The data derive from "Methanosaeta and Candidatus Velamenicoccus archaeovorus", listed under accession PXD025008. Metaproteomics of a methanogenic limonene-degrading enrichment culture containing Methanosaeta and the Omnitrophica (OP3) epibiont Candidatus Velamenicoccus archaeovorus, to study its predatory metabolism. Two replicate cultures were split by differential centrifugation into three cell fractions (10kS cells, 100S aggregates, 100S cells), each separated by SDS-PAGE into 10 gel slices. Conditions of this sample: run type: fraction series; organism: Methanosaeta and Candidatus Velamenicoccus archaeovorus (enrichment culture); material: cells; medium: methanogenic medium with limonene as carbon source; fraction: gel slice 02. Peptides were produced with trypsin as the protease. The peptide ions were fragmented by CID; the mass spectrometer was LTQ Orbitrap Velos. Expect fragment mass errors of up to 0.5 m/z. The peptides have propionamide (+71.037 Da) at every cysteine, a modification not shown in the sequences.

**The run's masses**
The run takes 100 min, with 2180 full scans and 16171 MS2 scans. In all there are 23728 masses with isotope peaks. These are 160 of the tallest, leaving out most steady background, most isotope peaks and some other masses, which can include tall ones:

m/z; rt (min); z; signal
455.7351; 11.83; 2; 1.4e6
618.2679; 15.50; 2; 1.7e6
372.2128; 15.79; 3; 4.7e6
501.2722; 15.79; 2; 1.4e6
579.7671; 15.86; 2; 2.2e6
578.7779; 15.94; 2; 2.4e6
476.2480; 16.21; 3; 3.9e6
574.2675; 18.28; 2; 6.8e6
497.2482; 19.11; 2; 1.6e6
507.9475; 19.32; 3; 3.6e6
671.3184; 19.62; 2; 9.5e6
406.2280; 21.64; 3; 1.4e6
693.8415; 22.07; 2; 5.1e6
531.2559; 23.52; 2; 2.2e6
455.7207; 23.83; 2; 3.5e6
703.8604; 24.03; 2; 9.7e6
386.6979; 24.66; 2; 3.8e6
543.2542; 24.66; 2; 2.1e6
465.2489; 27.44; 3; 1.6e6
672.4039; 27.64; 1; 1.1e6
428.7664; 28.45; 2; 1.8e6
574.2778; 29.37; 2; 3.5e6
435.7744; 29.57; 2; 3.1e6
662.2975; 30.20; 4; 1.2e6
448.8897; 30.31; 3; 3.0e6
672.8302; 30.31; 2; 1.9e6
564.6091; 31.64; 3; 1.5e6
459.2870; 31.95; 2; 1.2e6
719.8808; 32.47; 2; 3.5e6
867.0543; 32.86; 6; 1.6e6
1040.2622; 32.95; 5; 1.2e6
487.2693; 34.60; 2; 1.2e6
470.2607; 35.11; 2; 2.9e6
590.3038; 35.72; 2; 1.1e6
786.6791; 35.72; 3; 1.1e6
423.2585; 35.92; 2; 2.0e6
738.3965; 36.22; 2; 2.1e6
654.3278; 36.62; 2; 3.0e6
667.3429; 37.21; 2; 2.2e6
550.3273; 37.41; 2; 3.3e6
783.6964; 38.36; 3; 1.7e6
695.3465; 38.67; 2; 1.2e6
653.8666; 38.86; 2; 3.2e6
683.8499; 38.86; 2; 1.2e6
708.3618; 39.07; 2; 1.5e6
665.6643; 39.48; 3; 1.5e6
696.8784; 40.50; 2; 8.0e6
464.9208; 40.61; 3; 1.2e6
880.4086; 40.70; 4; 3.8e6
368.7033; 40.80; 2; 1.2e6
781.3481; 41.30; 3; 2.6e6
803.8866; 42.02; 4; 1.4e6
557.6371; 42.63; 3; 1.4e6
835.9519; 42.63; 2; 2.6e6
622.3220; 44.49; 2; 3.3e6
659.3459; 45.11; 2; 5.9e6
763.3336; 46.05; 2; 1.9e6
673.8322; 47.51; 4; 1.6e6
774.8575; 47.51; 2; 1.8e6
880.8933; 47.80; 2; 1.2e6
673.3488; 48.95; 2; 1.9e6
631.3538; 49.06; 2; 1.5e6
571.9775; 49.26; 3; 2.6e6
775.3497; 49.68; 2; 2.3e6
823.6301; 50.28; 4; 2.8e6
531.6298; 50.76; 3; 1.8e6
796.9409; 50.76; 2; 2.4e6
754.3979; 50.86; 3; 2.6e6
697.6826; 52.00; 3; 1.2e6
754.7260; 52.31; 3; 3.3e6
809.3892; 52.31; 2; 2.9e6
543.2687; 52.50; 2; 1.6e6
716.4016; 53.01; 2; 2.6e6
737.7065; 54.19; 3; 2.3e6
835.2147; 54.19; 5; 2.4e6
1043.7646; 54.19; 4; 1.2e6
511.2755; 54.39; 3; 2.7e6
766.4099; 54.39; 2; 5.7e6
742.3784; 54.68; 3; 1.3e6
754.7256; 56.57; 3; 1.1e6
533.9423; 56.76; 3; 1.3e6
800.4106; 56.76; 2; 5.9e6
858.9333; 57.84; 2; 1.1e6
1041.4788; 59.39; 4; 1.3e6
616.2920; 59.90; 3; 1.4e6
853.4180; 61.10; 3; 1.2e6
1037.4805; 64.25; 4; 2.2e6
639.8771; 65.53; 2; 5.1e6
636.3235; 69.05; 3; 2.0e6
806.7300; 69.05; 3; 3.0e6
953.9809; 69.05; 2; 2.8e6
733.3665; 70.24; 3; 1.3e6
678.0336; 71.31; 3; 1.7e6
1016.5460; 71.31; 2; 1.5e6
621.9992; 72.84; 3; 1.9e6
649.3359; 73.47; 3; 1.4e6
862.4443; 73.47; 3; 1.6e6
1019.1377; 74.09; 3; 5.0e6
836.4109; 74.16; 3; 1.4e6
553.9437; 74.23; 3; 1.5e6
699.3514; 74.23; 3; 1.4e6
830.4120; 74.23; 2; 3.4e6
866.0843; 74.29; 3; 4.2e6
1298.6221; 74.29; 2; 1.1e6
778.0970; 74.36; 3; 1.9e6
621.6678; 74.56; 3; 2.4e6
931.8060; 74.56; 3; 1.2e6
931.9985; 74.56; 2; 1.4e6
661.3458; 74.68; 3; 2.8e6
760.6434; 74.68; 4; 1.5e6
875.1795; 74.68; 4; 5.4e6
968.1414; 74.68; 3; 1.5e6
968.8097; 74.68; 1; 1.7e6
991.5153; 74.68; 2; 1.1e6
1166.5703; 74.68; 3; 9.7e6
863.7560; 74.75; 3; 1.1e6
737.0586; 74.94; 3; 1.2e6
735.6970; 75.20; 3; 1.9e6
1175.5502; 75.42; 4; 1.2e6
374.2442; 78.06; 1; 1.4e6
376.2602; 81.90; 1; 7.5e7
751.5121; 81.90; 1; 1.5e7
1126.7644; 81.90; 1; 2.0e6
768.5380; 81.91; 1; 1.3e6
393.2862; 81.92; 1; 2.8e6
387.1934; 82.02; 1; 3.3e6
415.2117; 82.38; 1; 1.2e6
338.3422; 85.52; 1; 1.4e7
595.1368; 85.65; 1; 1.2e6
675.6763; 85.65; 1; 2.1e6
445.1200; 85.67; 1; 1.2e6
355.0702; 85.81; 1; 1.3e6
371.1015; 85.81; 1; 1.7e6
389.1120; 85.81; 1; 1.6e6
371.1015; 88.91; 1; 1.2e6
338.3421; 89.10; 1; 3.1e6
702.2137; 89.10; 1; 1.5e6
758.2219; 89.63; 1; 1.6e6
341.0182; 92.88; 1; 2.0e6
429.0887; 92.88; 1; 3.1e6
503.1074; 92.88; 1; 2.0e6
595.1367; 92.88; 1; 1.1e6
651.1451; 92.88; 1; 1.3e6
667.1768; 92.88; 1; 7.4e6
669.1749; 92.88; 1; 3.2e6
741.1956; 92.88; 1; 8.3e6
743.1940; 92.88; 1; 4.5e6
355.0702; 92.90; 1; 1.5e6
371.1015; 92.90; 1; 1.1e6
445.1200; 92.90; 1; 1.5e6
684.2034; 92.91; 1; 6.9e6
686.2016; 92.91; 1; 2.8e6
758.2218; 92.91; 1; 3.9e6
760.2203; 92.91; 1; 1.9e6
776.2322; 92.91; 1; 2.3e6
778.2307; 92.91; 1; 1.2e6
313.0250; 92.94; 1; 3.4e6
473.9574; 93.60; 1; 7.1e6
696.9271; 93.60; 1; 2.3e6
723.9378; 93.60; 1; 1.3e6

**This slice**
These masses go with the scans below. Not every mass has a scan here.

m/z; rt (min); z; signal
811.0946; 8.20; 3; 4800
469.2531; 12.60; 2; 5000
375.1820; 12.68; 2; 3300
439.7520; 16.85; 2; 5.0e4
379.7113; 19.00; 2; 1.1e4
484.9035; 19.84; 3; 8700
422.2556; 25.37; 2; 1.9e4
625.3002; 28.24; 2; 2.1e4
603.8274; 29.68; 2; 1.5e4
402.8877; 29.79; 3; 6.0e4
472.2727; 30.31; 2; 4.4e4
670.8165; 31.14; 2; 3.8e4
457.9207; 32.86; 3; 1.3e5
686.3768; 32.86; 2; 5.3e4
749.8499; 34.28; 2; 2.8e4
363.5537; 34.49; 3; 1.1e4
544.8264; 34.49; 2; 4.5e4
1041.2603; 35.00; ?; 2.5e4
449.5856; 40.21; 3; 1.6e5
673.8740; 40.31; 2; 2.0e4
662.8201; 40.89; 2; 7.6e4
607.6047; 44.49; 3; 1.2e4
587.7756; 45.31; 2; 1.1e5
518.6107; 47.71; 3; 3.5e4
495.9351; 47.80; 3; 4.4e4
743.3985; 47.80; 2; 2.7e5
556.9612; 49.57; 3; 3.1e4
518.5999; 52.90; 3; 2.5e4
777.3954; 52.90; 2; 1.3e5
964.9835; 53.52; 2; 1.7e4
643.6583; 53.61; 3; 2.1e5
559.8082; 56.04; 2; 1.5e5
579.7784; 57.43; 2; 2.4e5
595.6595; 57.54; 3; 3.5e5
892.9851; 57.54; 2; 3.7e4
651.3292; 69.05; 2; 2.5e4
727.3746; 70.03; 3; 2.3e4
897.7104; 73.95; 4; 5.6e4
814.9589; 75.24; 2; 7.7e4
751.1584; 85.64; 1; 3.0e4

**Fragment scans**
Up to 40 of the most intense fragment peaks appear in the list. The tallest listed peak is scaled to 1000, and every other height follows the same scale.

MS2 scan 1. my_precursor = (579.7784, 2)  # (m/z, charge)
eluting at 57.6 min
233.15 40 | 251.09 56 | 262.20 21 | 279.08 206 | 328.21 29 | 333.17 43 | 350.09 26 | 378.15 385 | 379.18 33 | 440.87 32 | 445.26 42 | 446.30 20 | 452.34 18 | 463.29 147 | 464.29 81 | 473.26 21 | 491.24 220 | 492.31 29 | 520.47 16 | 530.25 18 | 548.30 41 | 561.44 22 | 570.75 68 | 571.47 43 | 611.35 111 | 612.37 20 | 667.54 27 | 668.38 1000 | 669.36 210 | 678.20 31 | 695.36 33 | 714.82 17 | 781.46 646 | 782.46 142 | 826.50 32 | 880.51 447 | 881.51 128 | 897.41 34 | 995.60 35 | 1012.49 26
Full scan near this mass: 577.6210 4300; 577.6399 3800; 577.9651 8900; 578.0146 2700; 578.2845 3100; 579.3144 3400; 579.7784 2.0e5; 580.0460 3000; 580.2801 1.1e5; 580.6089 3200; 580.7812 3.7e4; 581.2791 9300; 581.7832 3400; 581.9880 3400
Annotated peaks: 251.09 a2, 262.20 y2, 279.08 b2, 333.17 y3, 350.09 a3, 378.15 b3, 379.18 b3 13C, 440.87 y8^2, 463.29 a4, 464.29 y4, 473.26 b4-H2O, 491.24 b4, 492.31 b4 13C, 530.25 b5-H2O, 548.30 b5, 611.35 y5, 612.37 y5 13C, 668.38 y6, 669.36 y6 13C, 695.36 b6, 781.46 y7, 782.46 y7 13C, 826.50 b7, 880.51 y8, 881.51 y8 13C, 897.41 b8, 995.60 y9, 1012.49 b9
Leading candidate: YDVIGFMADK
Est. probability: 0.99
Runners-up: none

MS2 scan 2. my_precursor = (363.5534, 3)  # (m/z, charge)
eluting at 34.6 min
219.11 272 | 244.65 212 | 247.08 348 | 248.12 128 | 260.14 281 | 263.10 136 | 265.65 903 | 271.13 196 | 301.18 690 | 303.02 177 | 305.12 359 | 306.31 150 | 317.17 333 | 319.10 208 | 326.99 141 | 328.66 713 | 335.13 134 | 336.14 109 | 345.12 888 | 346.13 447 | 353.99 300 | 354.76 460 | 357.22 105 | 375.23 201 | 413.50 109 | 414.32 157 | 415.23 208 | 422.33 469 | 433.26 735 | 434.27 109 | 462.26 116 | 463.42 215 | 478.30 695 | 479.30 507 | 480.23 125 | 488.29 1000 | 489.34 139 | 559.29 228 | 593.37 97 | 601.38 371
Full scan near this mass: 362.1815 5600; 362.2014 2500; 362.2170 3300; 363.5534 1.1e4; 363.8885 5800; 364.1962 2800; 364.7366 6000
Annotated peaks: 244.65 y4^2, 260.14 y2, 265.65 b4^2, 301.18 b5^2, 328.66 y6^2, 357.22 y3-H2O, 375.23 y3, 415.23 b7^2 or b3-H2O, 433.26 b3, 434.27 b3 13C, 488.29 y4, 489.34 y4 13C, 559.29 y5, 601.38 b5
Leading candidate: RIYPAIDIK
Est. probability: 0.99
Runners-up: none

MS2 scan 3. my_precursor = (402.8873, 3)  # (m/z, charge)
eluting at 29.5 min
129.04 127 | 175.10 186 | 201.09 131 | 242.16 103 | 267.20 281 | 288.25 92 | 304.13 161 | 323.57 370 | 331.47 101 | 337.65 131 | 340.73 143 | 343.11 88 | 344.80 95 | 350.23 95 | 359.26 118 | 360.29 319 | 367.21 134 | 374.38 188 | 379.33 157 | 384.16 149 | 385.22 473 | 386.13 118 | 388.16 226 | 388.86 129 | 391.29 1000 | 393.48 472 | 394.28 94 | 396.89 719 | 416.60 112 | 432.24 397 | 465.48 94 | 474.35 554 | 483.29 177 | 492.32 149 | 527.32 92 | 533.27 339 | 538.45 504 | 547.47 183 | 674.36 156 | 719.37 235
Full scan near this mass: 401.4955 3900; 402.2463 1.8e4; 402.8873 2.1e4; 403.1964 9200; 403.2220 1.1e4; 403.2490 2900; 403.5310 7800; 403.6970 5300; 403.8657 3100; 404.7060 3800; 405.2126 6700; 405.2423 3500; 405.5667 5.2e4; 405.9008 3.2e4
Annotated peaks: 175.10 y1, 242.16 b2, 267.20 y4^2, 304.13 y2, 337.65 b6^2, 340.73 y5^2, 379.33 b7-H2O^2, 388.16 b7^2, 396.89 precursor-H2O^3, 432.24 y3, 483.29 y8^2, 527.32 b5, 533.27 y4, 547.47 y9^2, 674.36 b6, 719.37 y6-H2O
Leading candidate: LKDLGFTQER
Est. probability: 0.99
Runners-up: none

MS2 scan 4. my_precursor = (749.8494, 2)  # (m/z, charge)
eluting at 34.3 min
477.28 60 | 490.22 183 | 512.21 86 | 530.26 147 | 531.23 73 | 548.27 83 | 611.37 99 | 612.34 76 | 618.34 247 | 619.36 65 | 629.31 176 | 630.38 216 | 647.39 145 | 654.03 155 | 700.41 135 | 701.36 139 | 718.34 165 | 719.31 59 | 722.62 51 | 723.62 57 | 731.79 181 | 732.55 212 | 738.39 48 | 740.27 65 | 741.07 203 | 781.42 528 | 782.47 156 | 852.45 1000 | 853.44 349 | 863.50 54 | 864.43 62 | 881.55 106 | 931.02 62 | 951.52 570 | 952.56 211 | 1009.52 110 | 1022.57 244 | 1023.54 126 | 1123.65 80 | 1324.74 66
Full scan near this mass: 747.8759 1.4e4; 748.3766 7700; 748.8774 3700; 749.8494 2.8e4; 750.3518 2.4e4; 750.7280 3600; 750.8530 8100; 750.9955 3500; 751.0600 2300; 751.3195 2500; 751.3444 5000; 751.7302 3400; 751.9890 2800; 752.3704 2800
Annotated peaks: 477.28 b5, 490.22 y3, 530.26 b6-H2O, 548.27 b6, 618.34 y4, 629.31 b7-H2O, 630.38 b7-NH3, 647.39 b7, 654.03 y11-H2O^2, 700.41 b8-H2O, 701.36 b8-NH3, 718.34 b8, 719.31 b8 13C, 741.07 precursor-H2O^2, 781.42 y5, 782.47 y5 13C, 852.45 y6, 853.44 y6 13C, 863.50 b9-H2O, 864.43 b9-NH3, 881.55 b9, 951.52 y7, 952.56 y7 13C, 1009.52 b10, 1022.57 y8, 1023.54 y8 13C, 1123.65 y9
Leading candidate: SSSNTAVAYQWER
Est. probability: 0.99
Runners-up: none

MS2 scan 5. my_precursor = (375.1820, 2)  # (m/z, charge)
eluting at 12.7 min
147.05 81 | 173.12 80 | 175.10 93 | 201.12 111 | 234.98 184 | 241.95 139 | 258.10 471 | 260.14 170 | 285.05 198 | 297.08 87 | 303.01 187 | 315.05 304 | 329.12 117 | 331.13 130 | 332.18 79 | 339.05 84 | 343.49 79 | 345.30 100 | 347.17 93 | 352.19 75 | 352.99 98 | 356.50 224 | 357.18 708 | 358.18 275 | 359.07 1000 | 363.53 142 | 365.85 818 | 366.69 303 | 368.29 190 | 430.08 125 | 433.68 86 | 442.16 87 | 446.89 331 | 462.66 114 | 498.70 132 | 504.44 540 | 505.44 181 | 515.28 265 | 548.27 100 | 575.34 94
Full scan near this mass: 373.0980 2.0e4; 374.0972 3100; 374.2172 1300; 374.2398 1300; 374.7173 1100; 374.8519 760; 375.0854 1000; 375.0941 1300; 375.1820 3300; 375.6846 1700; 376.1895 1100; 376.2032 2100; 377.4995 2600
Annotated peaks: -
Leading candidate: no peptide assigned

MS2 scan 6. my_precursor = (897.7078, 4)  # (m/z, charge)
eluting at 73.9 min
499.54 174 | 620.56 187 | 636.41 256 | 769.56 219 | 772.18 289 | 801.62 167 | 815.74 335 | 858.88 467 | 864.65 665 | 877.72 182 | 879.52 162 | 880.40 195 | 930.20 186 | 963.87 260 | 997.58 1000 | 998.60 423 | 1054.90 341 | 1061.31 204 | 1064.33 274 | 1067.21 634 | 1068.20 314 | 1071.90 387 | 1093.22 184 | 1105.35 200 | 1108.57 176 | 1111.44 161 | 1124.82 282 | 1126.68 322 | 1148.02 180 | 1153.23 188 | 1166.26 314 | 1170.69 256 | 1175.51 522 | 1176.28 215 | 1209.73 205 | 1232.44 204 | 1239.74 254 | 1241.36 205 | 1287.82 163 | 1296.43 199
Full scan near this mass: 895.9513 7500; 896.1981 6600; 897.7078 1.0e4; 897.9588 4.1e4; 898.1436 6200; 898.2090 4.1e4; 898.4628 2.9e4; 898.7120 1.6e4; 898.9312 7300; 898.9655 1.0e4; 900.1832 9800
Annotated peaks: 499.54 y9^2, 620.56 y11^2 or b12^2, 801.62 y7, 997.58 y9, 998.60 y9 13C, 1067.21 y19^2, 1108.57 b11 or y10-H2O, 1124.82 y20^2, 1126.68 y10, 1166.26 b22-H2O^2 or y21-H2O^2, 1175.51 y21^2 or b22^2, 1239.74 y11 or b12, 1296.43 b24^2
Leading candidate: VVLVNSNPATIMTDPQFADATYIEPVTPEVVEK
Est. probability: 0.90
Runners-up: none

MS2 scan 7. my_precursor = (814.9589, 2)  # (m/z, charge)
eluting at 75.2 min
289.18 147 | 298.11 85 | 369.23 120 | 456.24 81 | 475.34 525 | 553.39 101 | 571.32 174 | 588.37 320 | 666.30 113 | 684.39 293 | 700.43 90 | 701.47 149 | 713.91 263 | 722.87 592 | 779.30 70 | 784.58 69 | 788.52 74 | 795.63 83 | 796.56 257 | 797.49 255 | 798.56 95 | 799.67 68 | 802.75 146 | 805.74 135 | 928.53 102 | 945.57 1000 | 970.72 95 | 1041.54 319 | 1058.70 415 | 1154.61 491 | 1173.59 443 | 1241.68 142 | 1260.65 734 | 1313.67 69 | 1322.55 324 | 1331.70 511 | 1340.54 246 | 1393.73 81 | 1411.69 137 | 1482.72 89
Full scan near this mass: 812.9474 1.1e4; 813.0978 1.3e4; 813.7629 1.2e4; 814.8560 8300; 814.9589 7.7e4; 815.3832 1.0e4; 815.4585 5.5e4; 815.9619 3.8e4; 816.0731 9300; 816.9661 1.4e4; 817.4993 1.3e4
Annotated peaks: 289.18 y3, 298.11 b3, 369.23 b4, 456.24 b5, 475.34 y5, 553.39 b6-H2O, 571.32 b6, 588.37 y6, 666.30 b7-H2O or y13^2, 684.39 b7, 701.47 y7, 713.91 y14-H2O^2, 722.87 y14^2, 779.30 y15^2, 805.74 precursor-H2O^2, 928.53 b9 or y9-NH3, 945.57 y9, 1041.54 b10, 1058.70 y10, 1154.61 b11, 1173.59 y11, 1241.68 b12, 1260.65 y12, 1313.67 y13-H2O, 1331.70 y13, 1393.73 b14-H2O, 1411.69 b14, 1482.72 b15
Leading candidate: ALLASDIEDILSVAAK
Est. probability: 0.99
Runners-up: none

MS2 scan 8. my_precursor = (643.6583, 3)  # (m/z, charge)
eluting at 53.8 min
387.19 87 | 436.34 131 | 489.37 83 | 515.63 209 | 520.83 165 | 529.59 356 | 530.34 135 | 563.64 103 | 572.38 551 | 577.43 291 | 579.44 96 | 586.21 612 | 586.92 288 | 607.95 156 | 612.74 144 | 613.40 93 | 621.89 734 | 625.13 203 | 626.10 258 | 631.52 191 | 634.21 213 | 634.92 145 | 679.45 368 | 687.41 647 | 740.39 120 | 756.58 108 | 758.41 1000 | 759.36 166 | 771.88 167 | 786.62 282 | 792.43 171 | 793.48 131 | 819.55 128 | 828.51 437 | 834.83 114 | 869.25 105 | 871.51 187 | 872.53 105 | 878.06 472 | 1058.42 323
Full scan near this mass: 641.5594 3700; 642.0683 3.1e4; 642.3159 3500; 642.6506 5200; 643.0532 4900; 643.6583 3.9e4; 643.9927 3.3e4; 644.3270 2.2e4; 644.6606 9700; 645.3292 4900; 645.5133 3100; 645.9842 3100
Annotated peaks: 387.19 b4, 436.34 y8^2, 529.59 y9^2 or b9^2, 572.38 y5, 577.43 b10-H2O^2, 586.21 b10^2, 621.89 y11^2 or b11^2, 679.45 b12^2, 687.41 y6, 740.39 y7-H2O, 758.41 y7, 759.36 y7 13C, 771.88 b14^2 or y13^2, 819.55 b15-H2O^2 or y14-H2O^2, 828.51 y14^2 or b15^2, 871.51 y8, 872.53 y8 13C, 878.06 b16^2, 1058.42 b9
Leading candidate: GTDIYHNAWIADGQIVR
Est. probability: 0.99
Runners-up: none

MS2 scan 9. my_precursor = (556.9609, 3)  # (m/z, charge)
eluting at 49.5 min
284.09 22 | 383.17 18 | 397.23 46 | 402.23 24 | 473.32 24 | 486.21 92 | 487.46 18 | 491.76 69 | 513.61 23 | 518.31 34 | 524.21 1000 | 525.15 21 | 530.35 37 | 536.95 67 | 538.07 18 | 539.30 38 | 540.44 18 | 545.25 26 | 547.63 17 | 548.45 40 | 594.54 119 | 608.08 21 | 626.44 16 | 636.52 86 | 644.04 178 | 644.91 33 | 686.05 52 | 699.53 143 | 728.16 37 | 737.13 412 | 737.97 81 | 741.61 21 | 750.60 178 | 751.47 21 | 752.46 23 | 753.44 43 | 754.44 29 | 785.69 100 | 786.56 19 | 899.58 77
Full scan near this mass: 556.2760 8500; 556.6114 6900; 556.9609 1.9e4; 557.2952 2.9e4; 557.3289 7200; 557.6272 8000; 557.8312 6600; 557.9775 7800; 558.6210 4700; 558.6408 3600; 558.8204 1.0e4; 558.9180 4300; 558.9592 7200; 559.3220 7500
Annotated peaks: 383.17 b3, 402.23 y3, 524.21 y13^3, 530.35 y4, 536.95 y9^2, 594.54 y10^2, 644.04 y11^2, 737.13 y12^2, 785.69 y13^2
Leading candidate: VPWVDDKGEIQINR
Est. probability: 0.99
Runners-up: none

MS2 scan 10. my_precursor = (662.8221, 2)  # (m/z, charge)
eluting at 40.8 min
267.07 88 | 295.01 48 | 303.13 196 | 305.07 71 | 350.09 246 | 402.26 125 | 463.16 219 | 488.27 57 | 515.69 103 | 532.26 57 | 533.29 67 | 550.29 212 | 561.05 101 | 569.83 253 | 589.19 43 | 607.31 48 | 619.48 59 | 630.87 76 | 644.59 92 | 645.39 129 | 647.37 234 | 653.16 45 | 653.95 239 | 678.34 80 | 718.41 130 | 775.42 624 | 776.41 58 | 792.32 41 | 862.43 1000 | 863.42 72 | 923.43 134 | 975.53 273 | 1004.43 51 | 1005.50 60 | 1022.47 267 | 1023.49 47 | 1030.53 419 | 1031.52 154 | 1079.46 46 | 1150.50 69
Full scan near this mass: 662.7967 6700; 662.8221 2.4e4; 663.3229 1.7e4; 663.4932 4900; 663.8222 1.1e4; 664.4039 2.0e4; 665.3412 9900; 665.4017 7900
Annotated peaks: 303.13 y3, 350.09 b3, 402.26 y4, 463.16 b4, 488.27 y10^2, 532.26 b5-H2O, 533.29 y5, 550.29 b5, 561.05 y11-H2O^2, 569.83 y11^2, 589.19 b6-H2O, 607.31 b6, 647.37 y6, 653.95 precursor-H2O^2, 678.34 b7, 718.41 y7, 775.42 y8, 776.41 y8 13C, 792.32 b8, 862.43 y9, 863.42 y9 13C, 923.43 b9, 975.53 y10, 1004.43 b10-H2O, 1005.50 b10-NH3, 1022.47 b10, 1023.49 b10 13C, 1079.46 b11, 1150.50 b12
Leading candidate: DAYLSGANMVGAR
Est. probability: 0.99
Runners-up: none

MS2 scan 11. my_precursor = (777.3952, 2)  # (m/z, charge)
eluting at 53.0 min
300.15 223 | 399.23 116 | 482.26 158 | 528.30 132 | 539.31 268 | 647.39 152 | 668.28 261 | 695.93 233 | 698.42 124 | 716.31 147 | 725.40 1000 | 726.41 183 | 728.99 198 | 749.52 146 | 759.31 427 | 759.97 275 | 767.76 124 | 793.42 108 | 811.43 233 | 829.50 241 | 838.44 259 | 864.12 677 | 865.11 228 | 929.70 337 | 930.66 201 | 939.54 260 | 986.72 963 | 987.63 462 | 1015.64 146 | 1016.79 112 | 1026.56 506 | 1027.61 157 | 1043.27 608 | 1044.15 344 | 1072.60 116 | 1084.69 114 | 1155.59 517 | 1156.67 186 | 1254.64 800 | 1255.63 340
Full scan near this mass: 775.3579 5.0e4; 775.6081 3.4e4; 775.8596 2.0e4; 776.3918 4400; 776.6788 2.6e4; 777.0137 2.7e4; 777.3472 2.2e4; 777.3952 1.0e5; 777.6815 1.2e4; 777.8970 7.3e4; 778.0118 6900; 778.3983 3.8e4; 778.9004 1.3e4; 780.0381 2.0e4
Annotated peaks: 300.15 b2, 399.23 b3, 482.26 y4, 528.30 b4, 539.31 y5, 668.28 y6, 698.42 b6-H2O, 716.31 b6, 725.40 y7, 726.41 y7 13C, 811.43 b7-H2O, 829.50 b7, 838.44 y8, 939.54 y9, 1015.64 b9, 1016.79 b9 13C, 1026.56 y10, 1027.61 y10 13C, 1072.60 b10, 1155.59 y11, 1156.67 y11 13C, 1254.64 y12, 1255.63 y12 13C
Leading candidate: IWVESTLGEGSTFK
Est. probability: 0.99
Runners-up: none

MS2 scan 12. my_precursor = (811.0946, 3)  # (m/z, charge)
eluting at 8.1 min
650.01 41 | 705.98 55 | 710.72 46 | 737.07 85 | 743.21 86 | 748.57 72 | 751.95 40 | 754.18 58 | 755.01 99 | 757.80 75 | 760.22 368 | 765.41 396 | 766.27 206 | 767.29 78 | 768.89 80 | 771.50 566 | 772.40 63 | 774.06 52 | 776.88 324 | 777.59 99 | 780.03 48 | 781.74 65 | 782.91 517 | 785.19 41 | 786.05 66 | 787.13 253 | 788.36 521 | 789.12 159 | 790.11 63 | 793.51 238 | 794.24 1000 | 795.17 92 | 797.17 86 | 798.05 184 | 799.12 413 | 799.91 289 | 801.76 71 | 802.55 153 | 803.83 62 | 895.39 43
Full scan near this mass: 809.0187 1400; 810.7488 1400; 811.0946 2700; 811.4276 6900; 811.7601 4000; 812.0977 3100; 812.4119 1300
Annotated peaks: -
Leading candidate: no confident match

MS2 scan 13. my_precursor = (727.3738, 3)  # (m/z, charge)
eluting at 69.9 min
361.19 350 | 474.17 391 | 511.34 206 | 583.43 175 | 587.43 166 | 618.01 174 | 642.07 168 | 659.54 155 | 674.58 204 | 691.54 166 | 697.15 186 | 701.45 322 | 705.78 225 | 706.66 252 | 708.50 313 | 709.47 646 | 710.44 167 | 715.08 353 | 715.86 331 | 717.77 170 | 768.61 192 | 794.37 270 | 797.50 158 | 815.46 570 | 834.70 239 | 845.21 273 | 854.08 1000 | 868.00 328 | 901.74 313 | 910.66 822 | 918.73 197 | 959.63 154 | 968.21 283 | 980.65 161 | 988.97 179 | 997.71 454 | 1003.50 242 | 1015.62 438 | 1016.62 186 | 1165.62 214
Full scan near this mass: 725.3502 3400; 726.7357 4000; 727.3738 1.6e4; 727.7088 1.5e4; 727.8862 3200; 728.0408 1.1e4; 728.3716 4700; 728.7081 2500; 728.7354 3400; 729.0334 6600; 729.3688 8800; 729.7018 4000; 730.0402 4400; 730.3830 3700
Annotated peaks: 361.19 y2, 474.17 y3, 583.43 b12^2, 587.43 y4, 618.01 b13-H2O^2, 674.58 b14-H2O^2, 701.45 y5, 794.37 b8 or y14^2, 797.50 b16^2 or y6-H2O, 815.46 y6, 845.21 b17-H2O^2, 854.08 b17^2, 868.00 y15^2, 901.74 b18-H2O^2, 910.66 b18^2, 918.73 y16^2, 988.97 y18-NH3^2 or y18-H2O^2, 997.71 y18^2, 1003.50 b19^2, 1015.62 y8, 1016.62 y8 13C, 1165.62 b12
Leading candidate: SVSATFSNNSGISLNNLIWR
Est. probability: 0.99
Runners-up: none

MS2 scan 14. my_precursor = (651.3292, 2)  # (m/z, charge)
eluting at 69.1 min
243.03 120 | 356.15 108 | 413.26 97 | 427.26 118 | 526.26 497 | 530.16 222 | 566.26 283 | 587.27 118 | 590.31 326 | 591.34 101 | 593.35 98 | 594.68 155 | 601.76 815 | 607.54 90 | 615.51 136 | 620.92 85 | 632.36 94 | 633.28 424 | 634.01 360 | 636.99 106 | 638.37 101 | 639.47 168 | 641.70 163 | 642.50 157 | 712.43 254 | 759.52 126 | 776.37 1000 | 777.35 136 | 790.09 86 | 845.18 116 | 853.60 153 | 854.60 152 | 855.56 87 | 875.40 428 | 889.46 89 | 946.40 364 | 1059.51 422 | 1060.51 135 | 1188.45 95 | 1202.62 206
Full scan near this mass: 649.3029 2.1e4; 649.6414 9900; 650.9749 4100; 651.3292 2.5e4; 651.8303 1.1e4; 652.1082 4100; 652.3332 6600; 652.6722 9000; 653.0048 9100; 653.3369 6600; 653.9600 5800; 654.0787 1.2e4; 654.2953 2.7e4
Annotated peaks: -
Leading candidate: no confident match

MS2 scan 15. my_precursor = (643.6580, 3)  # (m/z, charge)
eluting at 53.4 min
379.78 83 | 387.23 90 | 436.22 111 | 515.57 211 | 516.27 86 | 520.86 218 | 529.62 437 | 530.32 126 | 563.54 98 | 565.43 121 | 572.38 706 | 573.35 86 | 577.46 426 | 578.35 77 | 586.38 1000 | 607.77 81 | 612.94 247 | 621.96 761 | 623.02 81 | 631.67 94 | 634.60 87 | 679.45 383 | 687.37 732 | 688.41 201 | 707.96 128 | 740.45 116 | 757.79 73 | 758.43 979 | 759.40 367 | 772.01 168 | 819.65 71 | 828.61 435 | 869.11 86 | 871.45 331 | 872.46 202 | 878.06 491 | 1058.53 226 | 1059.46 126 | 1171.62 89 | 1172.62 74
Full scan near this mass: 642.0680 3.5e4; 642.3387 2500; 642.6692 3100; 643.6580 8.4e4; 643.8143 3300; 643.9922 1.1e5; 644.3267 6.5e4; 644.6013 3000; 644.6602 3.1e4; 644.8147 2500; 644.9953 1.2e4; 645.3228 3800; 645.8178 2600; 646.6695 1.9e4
Same precursor as scan 8 and at about the same time. Recurring here: that scan's b9, b10^2, b12^2, b16^2, y5, y7, y8 and y8^2.
Annotated peaks: 379.78 y7^2, 387.23 b4 or y3, 436.22 y8^2, 529.62 y9^2 or b9^2, 572.38 y5, 573.35 y5 13C, 577.46 b10-H2O^2, 586.38 b10^2, 612.94 b11-H2O^2 or y11-H2O^2, 621.96 b11^2 or y11^2, 679.45 b12^2, 687.37 y6 or b6, 707.96 b13^2, 740.45 y7-H2O, 758.43 y7, 759.40 y7 13C, 772.01 b14^2 or y13^2, 828.61 y14^2 or b15^2, 869.11 b16-H2O^2, 871.45 y8, 878.06 b16^2, 1058.53 b9, 1059.46 b9 13C, 1171.62 b10, 1172.62 b10 13C
Leading candidate: GTDIYHNAWIADGQIVR
Est. probability: 0.99
Runners-up: none

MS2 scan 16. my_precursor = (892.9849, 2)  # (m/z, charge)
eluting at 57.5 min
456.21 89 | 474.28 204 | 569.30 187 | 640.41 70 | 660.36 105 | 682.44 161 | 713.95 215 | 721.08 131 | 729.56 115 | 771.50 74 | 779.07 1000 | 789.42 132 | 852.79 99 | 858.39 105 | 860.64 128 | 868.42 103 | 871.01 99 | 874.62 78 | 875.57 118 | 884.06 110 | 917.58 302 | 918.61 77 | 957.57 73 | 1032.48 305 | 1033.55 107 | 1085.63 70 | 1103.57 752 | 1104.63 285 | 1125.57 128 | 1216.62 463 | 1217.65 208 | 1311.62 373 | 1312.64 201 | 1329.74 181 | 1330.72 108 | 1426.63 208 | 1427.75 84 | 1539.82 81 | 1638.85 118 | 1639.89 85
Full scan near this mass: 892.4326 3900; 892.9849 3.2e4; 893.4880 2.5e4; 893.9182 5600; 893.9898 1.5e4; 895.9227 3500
Annotated peaks: 456.21 b4, 474.28 y4, 569.30 b5, 660.36 y6, 682.44 b6, 713.95 b13^2, 729.56 y13^2, 771.50 y7-H2O, 779.07 y14^2, 789.42 y7, 868.42 b8, 884.06 precursor-H2O^2, 917.58 y8, 918.61 y8 13C, 1032.48 y9, 1033.55 y9 13C, 1085.63 y10-H2O, 1103.57 y10, 1104.63 y10 13C, 1125.57 b10, 1216.62 y11, 1217.65 y11 13C, 1311.62 b12, 1329.74 y12, 1330.72 y12 13C, 1426.63 b13, 1427.75 b13 13C, 1539.82 b14, 1638.85 b15, 1639.89 b15 13C
Leading candidate: LDVQLIADKEADDLVK
Est. probability: 0.99
Runners-up: none

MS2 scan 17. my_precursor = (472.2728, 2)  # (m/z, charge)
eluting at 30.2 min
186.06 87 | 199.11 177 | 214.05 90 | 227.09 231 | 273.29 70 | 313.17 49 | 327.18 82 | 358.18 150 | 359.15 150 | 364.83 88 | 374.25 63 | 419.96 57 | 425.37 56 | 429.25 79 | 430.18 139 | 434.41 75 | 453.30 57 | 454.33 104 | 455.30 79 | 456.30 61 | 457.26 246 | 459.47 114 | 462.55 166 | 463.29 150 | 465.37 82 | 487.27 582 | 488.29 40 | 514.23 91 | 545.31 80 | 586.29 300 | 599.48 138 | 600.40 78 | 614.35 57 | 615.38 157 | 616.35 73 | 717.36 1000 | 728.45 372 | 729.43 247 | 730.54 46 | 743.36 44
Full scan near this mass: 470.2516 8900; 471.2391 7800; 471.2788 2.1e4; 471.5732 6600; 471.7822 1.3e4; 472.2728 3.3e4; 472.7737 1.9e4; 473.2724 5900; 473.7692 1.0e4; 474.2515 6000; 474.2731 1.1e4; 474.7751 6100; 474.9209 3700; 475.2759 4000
Annotated peaks: 199.11 a2, 227.09 b2, 358.18 b3, 359.15 y7^2, 429.25 a4, 430.18 y4, 457.26 b4, 463.29 precursor-H2O^2, 487.27 y5, 488.29 y5 13C, 514.23 b5, 586.29 y6, 717.36 y7
Leading candidate: IIMVGGPTR
Est. probability: 0.99
Runners-up: none

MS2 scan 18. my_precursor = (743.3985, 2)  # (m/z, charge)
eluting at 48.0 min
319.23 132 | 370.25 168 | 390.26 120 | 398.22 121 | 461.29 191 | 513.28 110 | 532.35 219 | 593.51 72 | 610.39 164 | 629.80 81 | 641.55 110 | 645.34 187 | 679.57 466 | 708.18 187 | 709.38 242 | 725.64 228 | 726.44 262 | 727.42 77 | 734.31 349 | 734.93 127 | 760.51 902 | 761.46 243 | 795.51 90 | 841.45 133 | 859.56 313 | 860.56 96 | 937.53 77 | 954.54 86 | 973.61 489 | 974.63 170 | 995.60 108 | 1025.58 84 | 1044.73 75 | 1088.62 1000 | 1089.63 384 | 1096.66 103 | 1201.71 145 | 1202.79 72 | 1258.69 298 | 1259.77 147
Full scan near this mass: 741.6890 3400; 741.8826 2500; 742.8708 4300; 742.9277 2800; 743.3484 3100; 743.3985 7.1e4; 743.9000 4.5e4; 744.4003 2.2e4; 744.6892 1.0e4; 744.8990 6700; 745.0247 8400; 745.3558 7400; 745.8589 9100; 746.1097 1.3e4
Annotated peaks: 319.23 y3, 370.25 a5, 390.26 y4, 398.22 b5, 461.29 y5, 513.28 b6, 532.35 y6, 610.39 b7-NH3, 629.80 y13^2, 645.34 y7, 679.57 y14^2, 708.18 y15^2, 709.38 b8-NH3, 726.44 b8, 727.42 b8 13C, 734.31 precursor-H2O^2, 760.51 y8, 761.46 y8 13C, 841.45 b9, 859.56 y9, 860.56 y9 13C, 937.53 b10-NH3, 954.54 b10, 973.61 y10, 974.63 y10 13C, 1025.58 b11, 1088.62 y11, 1089.63 y11 13C, 1096.66 b12, 1201.71 y12, 1202.79 y12 13C, 1258.69 y13, 1259.77 y13 13C
Leading candidate: AGVGLDNVDLAAATAK
Est. probability: 0.99
Runners-up: none

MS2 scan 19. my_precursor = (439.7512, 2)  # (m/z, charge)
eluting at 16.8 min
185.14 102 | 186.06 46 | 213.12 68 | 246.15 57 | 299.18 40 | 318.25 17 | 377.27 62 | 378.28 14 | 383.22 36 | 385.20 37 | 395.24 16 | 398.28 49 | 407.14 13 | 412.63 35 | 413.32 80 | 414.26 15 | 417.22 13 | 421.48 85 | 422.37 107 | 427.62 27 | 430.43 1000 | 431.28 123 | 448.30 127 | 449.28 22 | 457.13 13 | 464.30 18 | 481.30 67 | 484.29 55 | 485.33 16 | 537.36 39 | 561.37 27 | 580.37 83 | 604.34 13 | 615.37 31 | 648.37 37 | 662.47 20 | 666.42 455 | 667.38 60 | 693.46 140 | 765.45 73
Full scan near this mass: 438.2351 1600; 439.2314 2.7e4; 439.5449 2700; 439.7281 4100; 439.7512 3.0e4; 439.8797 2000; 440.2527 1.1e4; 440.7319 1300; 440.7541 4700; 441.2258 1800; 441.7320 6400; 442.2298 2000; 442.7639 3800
Annotated peaks: 185.14 a2, 213.12 b2, 383.22 y6^2, 422.37 y3, 430.43 precursor-H2O^2, 537.36 y4, 604.34 b5, 648.37 y5-H2O, 666.42 y5, 667.38 y5 13C, 765.45 y6
Leading candidate: IVEDFKK
Est. probability: 0.70
Runners-up: LVEDFKK - 0.30
Mass alone cannot separate the I and L versions.

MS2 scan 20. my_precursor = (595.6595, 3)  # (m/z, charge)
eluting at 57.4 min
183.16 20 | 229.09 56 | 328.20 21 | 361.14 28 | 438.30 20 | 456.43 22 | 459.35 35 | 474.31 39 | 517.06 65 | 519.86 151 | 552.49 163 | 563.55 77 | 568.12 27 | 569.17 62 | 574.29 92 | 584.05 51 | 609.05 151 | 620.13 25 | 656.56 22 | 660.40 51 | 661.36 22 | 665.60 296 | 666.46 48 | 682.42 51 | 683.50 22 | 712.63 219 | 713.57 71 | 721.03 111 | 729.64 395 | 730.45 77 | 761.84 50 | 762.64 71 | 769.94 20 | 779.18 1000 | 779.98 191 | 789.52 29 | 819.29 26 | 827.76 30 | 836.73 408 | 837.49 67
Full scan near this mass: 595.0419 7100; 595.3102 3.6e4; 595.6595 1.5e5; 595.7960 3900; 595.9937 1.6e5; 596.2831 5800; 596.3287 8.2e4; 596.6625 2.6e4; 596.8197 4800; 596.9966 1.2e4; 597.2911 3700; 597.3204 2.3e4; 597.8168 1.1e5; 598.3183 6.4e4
Same neutral mass as scan 16, at another charge and at about the same time. The peaks in common include scan 16's b6, y4, y6, y7, y13^2 and y14^2.
Annotated peaks: 229.09 b2, 328.20 b3, 438.30 b4-H2O, 459.35 y8^2, 474.31 y4, 519.86 y14^3, 552.49 y10^2, 563.55 b10^2, 609.05 y11^2, 660.40 y6, 661.36 y6 13C, 665.60 y12^2, 682.42 b6, 683.50 b6 13C, 729.64 y13^2, 779.18 y14^2, 789.52 y7, 836.73 y15^2
Leading candidate: LDVQLIADKEADDLVK
Est. probability: 0.99
Runners-up: none

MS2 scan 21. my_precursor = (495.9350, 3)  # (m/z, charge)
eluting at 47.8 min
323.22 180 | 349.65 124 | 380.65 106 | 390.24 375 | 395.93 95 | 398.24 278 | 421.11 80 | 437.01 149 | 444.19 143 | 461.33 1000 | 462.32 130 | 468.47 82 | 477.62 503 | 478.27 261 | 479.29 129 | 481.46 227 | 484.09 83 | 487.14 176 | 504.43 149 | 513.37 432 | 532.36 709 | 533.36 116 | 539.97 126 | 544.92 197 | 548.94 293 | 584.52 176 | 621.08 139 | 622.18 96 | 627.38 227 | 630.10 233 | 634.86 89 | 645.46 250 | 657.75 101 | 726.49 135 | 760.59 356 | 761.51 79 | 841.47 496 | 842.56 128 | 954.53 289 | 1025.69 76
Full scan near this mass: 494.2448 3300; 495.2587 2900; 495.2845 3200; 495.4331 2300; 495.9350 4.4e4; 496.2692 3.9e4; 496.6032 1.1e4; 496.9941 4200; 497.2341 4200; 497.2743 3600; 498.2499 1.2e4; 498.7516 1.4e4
Same neutral mass as scan 18, in a different charge state and at about the same time. Recurring here: scan 18's b10, b11, y4, y5, y6, y7, y8 and y13^2.
Annotated peaks: 323.22 y7^2, 380.65 y8^2, 390.24 y4, 398.24 b5, 461.33 y5, 462.32 y5 13C, 477.62 b10^2, 504.43 b11-H2O^2, 513.37 b11^2 or b6, 532.36 y6, 533.36 y6 13C, 539.97 b12-H2O^2, 544.92 y11^2, 548.94 b12^2, 584.52 b13^2, 621.08 y13-H2O^2, 627.38 b7, 630.10 y13^2, 634.86 b14^2, 645.46 y7, 726.49 b8, 760.59 y8, 761.51 y8 13C, 841.47 b9, 842.56 b9 13C, 954.53 b10, 1025.69 b11
Leading candidate: AGVGLDNVDLAAATAK
Est. probability: 0.99
Runners-up: none

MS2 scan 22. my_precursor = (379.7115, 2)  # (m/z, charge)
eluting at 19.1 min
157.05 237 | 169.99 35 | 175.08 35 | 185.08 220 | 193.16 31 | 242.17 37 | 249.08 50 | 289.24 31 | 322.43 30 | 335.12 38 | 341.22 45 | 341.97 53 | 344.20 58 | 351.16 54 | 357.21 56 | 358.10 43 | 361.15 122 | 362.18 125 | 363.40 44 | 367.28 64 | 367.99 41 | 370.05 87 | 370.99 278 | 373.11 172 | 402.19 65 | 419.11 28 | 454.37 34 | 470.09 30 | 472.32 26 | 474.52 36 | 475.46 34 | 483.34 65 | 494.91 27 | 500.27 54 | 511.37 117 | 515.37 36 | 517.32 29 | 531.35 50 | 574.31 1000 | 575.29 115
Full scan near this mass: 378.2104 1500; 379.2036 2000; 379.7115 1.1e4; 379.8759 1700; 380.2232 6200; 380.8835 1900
Annotated peaks: 157.05 a2 or y1-H2O, 175.08 y1, 185.08 b2, 242.17 b3, 289.24 y2, 357.21 b4, 370.99 precursor-H2O^2, 402.19 y3, 500.27 y4-NH3, 517.32 y4, 574.31 y5, 575.29 y5 13C
Leading candidate: AIGDINR
Est. probability: 0.99
Runners-up: none

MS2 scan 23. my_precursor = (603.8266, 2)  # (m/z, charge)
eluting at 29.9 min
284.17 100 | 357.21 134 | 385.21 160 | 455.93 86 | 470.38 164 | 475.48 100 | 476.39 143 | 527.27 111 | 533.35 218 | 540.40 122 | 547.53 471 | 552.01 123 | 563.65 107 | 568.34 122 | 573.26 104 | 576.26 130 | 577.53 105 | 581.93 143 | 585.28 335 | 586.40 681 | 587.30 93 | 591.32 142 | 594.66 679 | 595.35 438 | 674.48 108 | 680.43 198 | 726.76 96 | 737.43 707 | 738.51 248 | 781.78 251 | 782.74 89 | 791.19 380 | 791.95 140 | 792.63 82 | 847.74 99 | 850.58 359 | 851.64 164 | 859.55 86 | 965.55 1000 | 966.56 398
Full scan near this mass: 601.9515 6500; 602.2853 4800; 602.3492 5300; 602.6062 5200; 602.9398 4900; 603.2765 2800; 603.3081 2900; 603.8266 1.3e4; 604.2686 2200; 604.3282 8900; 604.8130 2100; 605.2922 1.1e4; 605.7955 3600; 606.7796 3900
Same neutral mass as scan 3, in a different charge state and at about the same time. Shared peaks include scan 3's b5, b6, y4 and y9^2.
Annotated peaks: 357.21 b3, 470.38 b4, 527.27 b5, 533.35 y4, 547.53 y9^2, 594.66 precursor-H2O^2, 674.48 b6, 680.43 y5, 737.43 y6, 738.51 y6 13C, 850.58 y7, 851.64 y7 13C, 965.55 y8, 966.56 y8 13C
Leading candidate: LKDLGFTQER
Est. probability: 0.99
Runners-up: none

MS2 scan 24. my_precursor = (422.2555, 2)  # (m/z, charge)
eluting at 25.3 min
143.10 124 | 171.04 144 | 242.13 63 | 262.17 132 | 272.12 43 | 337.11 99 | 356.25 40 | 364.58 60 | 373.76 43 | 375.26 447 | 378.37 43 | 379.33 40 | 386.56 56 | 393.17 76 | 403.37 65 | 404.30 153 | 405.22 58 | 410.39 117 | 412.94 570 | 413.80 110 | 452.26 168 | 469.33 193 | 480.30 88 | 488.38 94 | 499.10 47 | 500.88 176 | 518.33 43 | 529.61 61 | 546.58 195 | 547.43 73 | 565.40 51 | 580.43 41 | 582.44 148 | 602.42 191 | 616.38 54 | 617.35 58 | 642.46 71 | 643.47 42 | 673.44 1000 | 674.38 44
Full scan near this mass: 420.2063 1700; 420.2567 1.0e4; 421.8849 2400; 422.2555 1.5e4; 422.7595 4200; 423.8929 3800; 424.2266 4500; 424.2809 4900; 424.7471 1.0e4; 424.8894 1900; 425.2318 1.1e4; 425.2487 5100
Annotated peaks: 143.10 a2, 171.04 b2, 242.13 b3, 262.17 y2, 356.25 b4, 375.26 y3, 412.94 precursor-H2O^2, 452.26 b5-NH3, 469.33 b5, 488.38 y4, 565.40 b6-NH3, 582.44 b6, 602.42 y5, 673.44 y6, 674.38 y6 13C
Leading candidate: AVANIISR
Est. probability: 0.99
Runners-up: none

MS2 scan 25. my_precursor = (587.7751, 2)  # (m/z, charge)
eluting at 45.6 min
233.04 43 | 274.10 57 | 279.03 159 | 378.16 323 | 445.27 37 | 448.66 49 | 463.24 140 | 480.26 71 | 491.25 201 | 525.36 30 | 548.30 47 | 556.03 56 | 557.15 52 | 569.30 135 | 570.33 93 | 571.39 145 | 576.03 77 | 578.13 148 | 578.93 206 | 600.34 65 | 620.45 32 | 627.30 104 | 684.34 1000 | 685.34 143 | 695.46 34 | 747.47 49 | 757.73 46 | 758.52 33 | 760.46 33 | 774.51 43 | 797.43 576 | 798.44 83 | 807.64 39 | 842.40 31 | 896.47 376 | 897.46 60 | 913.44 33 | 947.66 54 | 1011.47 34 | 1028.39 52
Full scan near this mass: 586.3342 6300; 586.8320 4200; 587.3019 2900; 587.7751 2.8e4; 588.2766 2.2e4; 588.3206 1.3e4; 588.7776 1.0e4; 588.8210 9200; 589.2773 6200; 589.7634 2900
Against scan 1, this peptide measures about 15.99 Da heavier. Shared peaks include scan 1's b2, b3, b4, b5 and b6. Moved by the same mass: that scan's b7 to 842.40, b8 to 913.44, b9 to 1028.39, y4 to 480.26, y5 to 627.30.
Annotated peaks: 279.03 b2, 378.16 b3, 463.24 a4 or y4-NH3, 480.26 y4, 491.25 b4, 548.30 b5, 578.93 precursor-H2O^2, 627.30 y5, 684.34 y6, 685.34 y6 13C, 695.46 b6, 797.43 y7, 798.44 y7 13C, 842.40 b7, 896.47 y8, 897.46 y8 13C, 913.44 b8, 1011.47 y9, 1028.39 b9
Leading candidate: YDVIGFM(+15.99)ADK
Est. probability: 0.99
Runners-up: none

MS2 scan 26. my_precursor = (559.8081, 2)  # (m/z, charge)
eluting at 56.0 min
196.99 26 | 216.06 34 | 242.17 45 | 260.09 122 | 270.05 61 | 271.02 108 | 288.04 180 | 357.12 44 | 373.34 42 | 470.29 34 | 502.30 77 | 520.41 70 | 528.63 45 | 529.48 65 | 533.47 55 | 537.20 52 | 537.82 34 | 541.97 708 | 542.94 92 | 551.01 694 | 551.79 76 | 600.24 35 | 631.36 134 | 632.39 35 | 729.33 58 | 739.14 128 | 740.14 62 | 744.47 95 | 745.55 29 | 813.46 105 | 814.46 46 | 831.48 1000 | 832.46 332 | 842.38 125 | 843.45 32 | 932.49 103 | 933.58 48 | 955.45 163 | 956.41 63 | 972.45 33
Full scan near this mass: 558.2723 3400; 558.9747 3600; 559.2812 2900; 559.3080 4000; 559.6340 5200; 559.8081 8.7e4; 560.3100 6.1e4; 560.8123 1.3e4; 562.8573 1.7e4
Annotated peaks: 242.17 y2-H2O, 260.09 a2 or y2, 270.05 b2-H2O, 288.04 b2, 357.12 b3-H2O, 373.34 y3, 470.29 b4-H2O, 502.30 y4, 551.01 precursor-H2O^2, 600.24 b5-NH3, 631.36 y5, 632.39 y5 13C, 729.33 b6-NH3, 744.47 y6, 745.55 y6 13C, 813.46 y7-H2O, 831.48 y7, 832.46 y7 13C, 842.38 b7-NH3, 843.45 b7-NH3 13C, 932.49 y8, 933.58 y8 13C, 955.45 b8-NH3, 956.41 b8-NH3 13C, 972.45 b8
Leading candidate: WTSIEEIIK
Est. probability: 0.99
Runners-up: none

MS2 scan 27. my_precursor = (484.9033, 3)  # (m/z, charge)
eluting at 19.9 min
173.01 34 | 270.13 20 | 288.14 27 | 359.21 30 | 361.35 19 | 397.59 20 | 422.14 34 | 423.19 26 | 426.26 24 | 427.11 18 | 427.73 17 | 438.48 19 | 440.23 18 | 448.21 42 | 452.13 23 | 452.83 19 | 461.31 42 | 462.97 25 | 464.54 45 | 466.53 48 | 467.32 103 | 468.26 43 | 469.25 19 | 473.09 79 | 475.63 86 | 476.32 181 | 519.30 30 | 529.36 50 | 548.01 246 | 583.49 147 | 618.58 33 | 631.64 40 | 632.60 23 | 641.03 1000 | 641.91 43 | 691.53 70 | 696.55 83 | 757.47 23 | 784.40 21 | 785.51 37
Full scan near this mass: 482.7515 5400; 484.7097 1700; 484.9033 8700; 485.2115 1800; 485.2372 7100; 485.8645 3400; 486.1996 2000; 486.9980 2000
Annotated peaks: 173.01 b2, 270.13 b3-H2O, 288.14 b3, 359.21 b4, 426.26 y8^2, 475.63 b11^2, 519.30 y10^2, 548.01 y11^2, 583.49 y12^2, 641.03 y13^2, 691.53 y14^2
Leading candidate: ATDAGADGYAGDIKK
Est. probability: 0.99
Runners-up: none

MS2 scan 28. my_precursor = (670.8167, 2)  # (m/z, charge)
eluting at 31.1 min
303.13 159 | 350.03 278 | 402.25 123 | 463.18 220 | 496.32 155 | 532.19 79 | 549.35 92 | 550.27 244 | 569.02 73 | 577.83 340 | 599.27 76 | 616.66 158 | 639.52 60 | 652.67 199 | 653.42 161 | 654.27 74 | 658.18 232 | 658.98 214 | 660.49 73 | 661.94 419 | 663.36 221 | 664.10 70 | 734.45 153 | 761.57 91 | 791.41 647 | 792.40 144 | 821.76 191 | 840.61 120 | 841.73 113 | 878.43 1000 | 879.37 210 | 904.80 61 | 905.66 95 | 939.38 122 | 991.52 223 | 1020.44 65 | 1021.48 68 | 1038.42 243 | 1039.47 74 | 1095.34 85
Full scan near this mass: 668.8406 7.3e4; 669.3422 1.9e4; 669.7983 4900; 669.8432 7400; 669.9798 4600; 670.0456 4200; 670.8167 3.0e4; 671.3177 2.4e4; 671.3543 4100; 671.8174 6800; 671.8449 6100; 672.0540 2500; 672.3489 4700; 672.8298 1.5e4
Relative to scan 10, the neutral mass is about 15.99 Da heavier. Shared peaks include scan 10's b3, b4, b5, b8, y3 and y4. Shifted by that mass: that scan's b9 to 939.38, b10 to 1038.42, y5 to 549.35, y6 to 663.36, y7 to 734.45.
Annotated peaks: 303.13 y3, 350.03 b3, 402.25 y4, 463.18 b4, 496.32 y10^2, 549.35 y5, 550.27 b5, 569.02 y11-H2O^2, 577.83 y11^2, 660.49 b7-H2O, 661.94 precursor-H2O^2, 663.36 y6, 734.45 y7, 791.41 y8, 792.40 b8, 878.43 y9, 879.37 y9 13C, 939.38 b9, 991.52 y10, 1020.44 b10-H2O, 1021.48 b10-NH3, 1038.42 b10, 1039.47 b10 13C
Leading candidate: DAYLSGANM(+15.99)VGAR
Est. probability: 0.99
Runners-up: none

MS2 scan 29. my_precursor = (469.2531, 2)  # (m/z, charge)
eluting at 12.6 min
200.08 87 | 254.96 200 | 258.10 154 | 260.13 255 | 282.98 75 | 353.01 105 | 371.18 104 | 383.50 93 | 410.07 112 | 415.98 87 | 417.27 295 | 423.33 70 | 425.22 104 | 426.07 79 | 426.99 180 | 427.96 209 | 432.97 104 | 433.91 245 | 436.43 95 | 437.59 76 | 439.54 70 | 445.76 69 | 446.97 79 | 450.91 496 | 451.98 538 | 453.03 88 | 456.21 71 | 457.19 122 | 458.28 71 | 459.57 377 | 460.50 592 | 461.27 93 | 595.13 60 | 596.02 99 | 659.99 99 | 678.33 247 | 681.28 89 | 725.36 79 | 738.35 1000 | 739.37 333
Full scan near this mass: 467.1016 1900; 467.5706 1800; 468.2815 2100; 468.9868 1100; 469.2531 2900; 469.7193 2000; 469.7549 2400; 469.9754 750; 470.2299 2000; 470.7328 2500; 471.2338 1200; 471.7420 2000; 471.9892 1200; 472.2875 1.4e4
Annotated peaks: 200.08 b2, 260.13 y2, 371.18 y3-H2O, 433.91 y7^2, 460.50 precursor-H2O^2, 678.33 b6, 681.28 y5, 738.35 y6, 739.37 y6 13C
Leading candidate: AKGYEELK
Est. probability: 0.70
Runners-up: none of these - 0.30

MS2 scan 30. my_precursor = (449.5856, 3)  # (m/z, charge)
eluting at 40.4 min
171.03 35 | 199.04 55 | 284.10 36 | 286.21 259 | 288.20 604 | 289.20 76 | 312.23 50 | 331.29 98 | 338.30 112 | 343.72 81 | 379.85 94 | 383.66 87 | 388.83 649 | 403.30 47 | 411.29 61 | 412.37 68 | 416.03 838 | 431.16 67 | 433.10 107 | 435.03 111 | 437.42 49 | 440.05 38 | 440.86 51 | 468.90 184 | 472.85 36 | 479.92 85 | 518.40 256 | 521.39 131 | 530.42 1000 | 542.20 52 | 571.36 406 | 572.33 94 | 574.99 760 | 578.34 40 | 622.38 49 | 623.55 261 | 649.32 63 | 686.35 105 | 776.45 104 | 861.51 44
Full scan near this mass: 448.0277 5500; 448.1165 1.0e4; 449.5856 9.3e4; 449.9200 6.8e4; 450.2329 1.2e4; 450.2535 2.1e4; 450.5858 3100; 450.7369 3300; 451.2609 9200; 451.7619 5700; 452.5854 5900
Annotated peaks: 171.03 a2, 199.04 b2, 284.10 a3, 286.21 y5^2, 288.20 y2, 312.23 b3, 331.29 b6^2, 343.72 y6^2, 379.85 b7-H2O^2, 383.66 y10^3, 388.83 b7^2, 403.30 y3, 411.29 b4, 412.37 y7^2, 416.03 y11^3, 437.42 b8^2, 468.90 y8^2, 472.85 b9^2, 518.40 y9^2, 521.39 b10-H2O^2, 530.42 b10^2, 571.36 y5, 572.33 y5 13C, 574.99 y10^2, 623.55 y11^2, 686.35 y6, 776.45 b7
Leading candidate: TPLVLHDPADLR
Est. probability: 0.99
Runners-up: none

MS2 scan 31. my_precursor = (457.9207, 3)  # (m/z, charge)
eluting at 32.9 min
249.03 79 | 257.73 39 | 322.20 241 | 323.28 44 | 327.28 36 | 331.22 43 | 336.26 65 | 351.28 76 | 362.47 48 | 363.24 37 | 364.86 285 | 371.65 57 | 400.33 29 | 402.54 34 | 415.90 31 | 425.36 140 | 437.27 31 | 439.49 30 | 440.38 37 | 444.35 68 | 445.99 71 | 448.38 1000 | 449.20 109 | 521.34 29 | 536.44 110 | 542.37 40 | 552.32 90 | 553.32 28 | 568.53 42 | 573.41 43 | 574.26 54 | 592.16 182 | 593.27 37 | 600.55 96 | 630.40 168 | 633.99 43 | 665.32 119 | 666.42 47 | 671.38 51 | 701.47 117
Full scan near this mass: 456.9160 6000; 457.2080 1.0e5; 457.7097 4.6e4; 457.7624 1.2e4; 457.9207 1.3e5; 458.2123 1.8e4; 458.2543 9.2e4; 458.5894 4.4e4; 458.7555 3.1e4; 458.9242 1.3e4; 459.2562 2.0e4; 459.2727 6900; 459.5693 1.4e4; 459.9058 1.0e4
Annotated peaks: 331.22 y3, 336.26 b6^2, 351.28 y7^2, 415.90 y8^2, 444.35 y4, 521.34 b10^2, 536.44 y10^2, 542.37 b5, 573.41 y5, 600.55 y11^2, 630.40 y6, 671.38 b6, 701.47 y7
Leading candidate: DGQKIEAGELIAK
Est. probability: 0.99
Runners-up: none

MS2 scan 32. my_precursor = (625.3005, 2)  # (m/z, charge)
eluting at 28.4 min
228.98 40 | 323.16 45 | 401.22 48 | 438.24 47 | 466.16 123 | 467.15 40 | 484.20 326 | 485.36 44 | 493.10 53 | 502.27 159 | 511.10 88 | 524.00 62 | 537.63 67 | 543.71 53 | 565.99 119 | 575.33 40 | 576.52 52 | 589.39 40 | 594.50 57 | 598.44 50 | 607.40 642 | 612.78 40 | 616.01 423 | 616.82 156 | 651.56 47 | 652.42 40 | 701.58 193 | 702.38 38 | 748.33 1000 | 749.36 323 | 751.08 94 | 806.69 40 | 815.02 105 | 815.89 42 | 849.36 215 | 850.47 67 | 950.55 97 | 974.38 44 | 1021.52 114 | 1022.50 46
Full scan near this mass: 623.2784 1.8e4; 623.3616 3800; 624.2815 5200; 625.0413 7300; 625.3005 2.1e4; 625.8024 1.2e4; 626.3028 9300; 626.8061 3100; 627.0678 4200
Annotated peaks: 401.22 b4, 484.20 b5-H2O, 485.36 b5-H2O 13C, 502.27 b5, 511.10 y9^2, 616.01 precursor-H2O^2, 748.33 y6, 749.36 y6 13C, 849.36 y7, 850.47 y7 13C, 950.55 y8, 974.38 b9, 1021.52 y9, 1022.50 y9 13C
Leading candidate: IDATTPPYDEK
Est. probability: 0.99
Runners-up: none

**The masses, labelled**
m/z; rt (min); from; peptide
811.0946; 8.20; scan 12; no label
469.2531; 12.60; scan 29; AKGYEELK (uncertain)
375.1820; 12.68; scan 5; no label
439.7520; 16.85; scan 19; IVEDFKK (I or L uncertain)
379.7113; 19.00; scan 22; AIGDINR
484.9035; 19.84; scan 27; ATDAGADGYAGDIKK
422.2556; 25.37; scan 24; AVANIISR
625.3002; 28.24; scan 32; IDATTPPYDEK
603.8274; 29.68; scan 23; LKDLGFTQER
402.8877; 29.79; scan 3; LKDLGFTQER
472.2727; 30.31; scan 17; IIMVGGPTR
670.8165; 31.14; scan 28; DAYLSGANM(+15.99)VGAR
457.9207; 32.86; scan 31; DGQKIEAGELIAK
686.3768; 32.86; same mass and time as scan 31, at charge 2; DGQKIEAGELIAK
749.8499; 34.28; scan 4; SSSNTAVAYQWER
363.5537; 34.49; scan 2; RIYPAIDIK
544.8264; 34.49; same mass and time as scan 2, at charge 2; RIYPAIDIK
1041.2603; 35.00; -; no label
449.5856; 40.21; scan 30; TPLVLHDPADLR
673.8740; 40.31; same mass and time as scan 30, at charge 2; TPLVLHDPADLR
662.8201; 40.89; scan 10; DAYLSGANMVGAR
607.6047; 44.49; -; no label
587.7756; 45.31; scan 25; YDVIGFM(+15.99)ADK
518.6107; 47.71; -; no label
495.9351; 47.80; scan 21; AGVGLDNVDLAAATAK
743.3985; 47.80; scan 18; AGVGLDNVDLAAATAK
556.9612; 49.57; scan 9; VPWVDDKGEIQINR
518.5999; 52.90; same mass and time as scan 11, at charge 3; IWVESTLGEGSTFK
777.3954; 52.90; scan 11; IWVESTLGEGSTFK
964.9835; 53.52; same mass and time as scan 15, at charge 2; GTDIYHNAWIADGQIVR
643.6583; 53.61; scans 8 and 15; GTDIYHNAWIADGQIVR
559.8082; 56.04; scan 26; WTSIEEIIK
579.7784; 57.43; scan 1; YDVIGFMADK
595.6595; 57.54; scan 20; LDVQLIADKEADDLVK
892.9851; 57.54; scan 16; LDVQLIADKEADDLVK
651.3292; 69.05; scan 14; no label
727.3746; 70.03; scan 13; SVSATFSNNSGISLNNLIWR
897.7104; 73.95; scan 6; VVLVNSNPATIMTDPQFADATYIEPVTPEVVEK
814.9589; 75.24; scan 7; ALLASDIEDILSVAAK
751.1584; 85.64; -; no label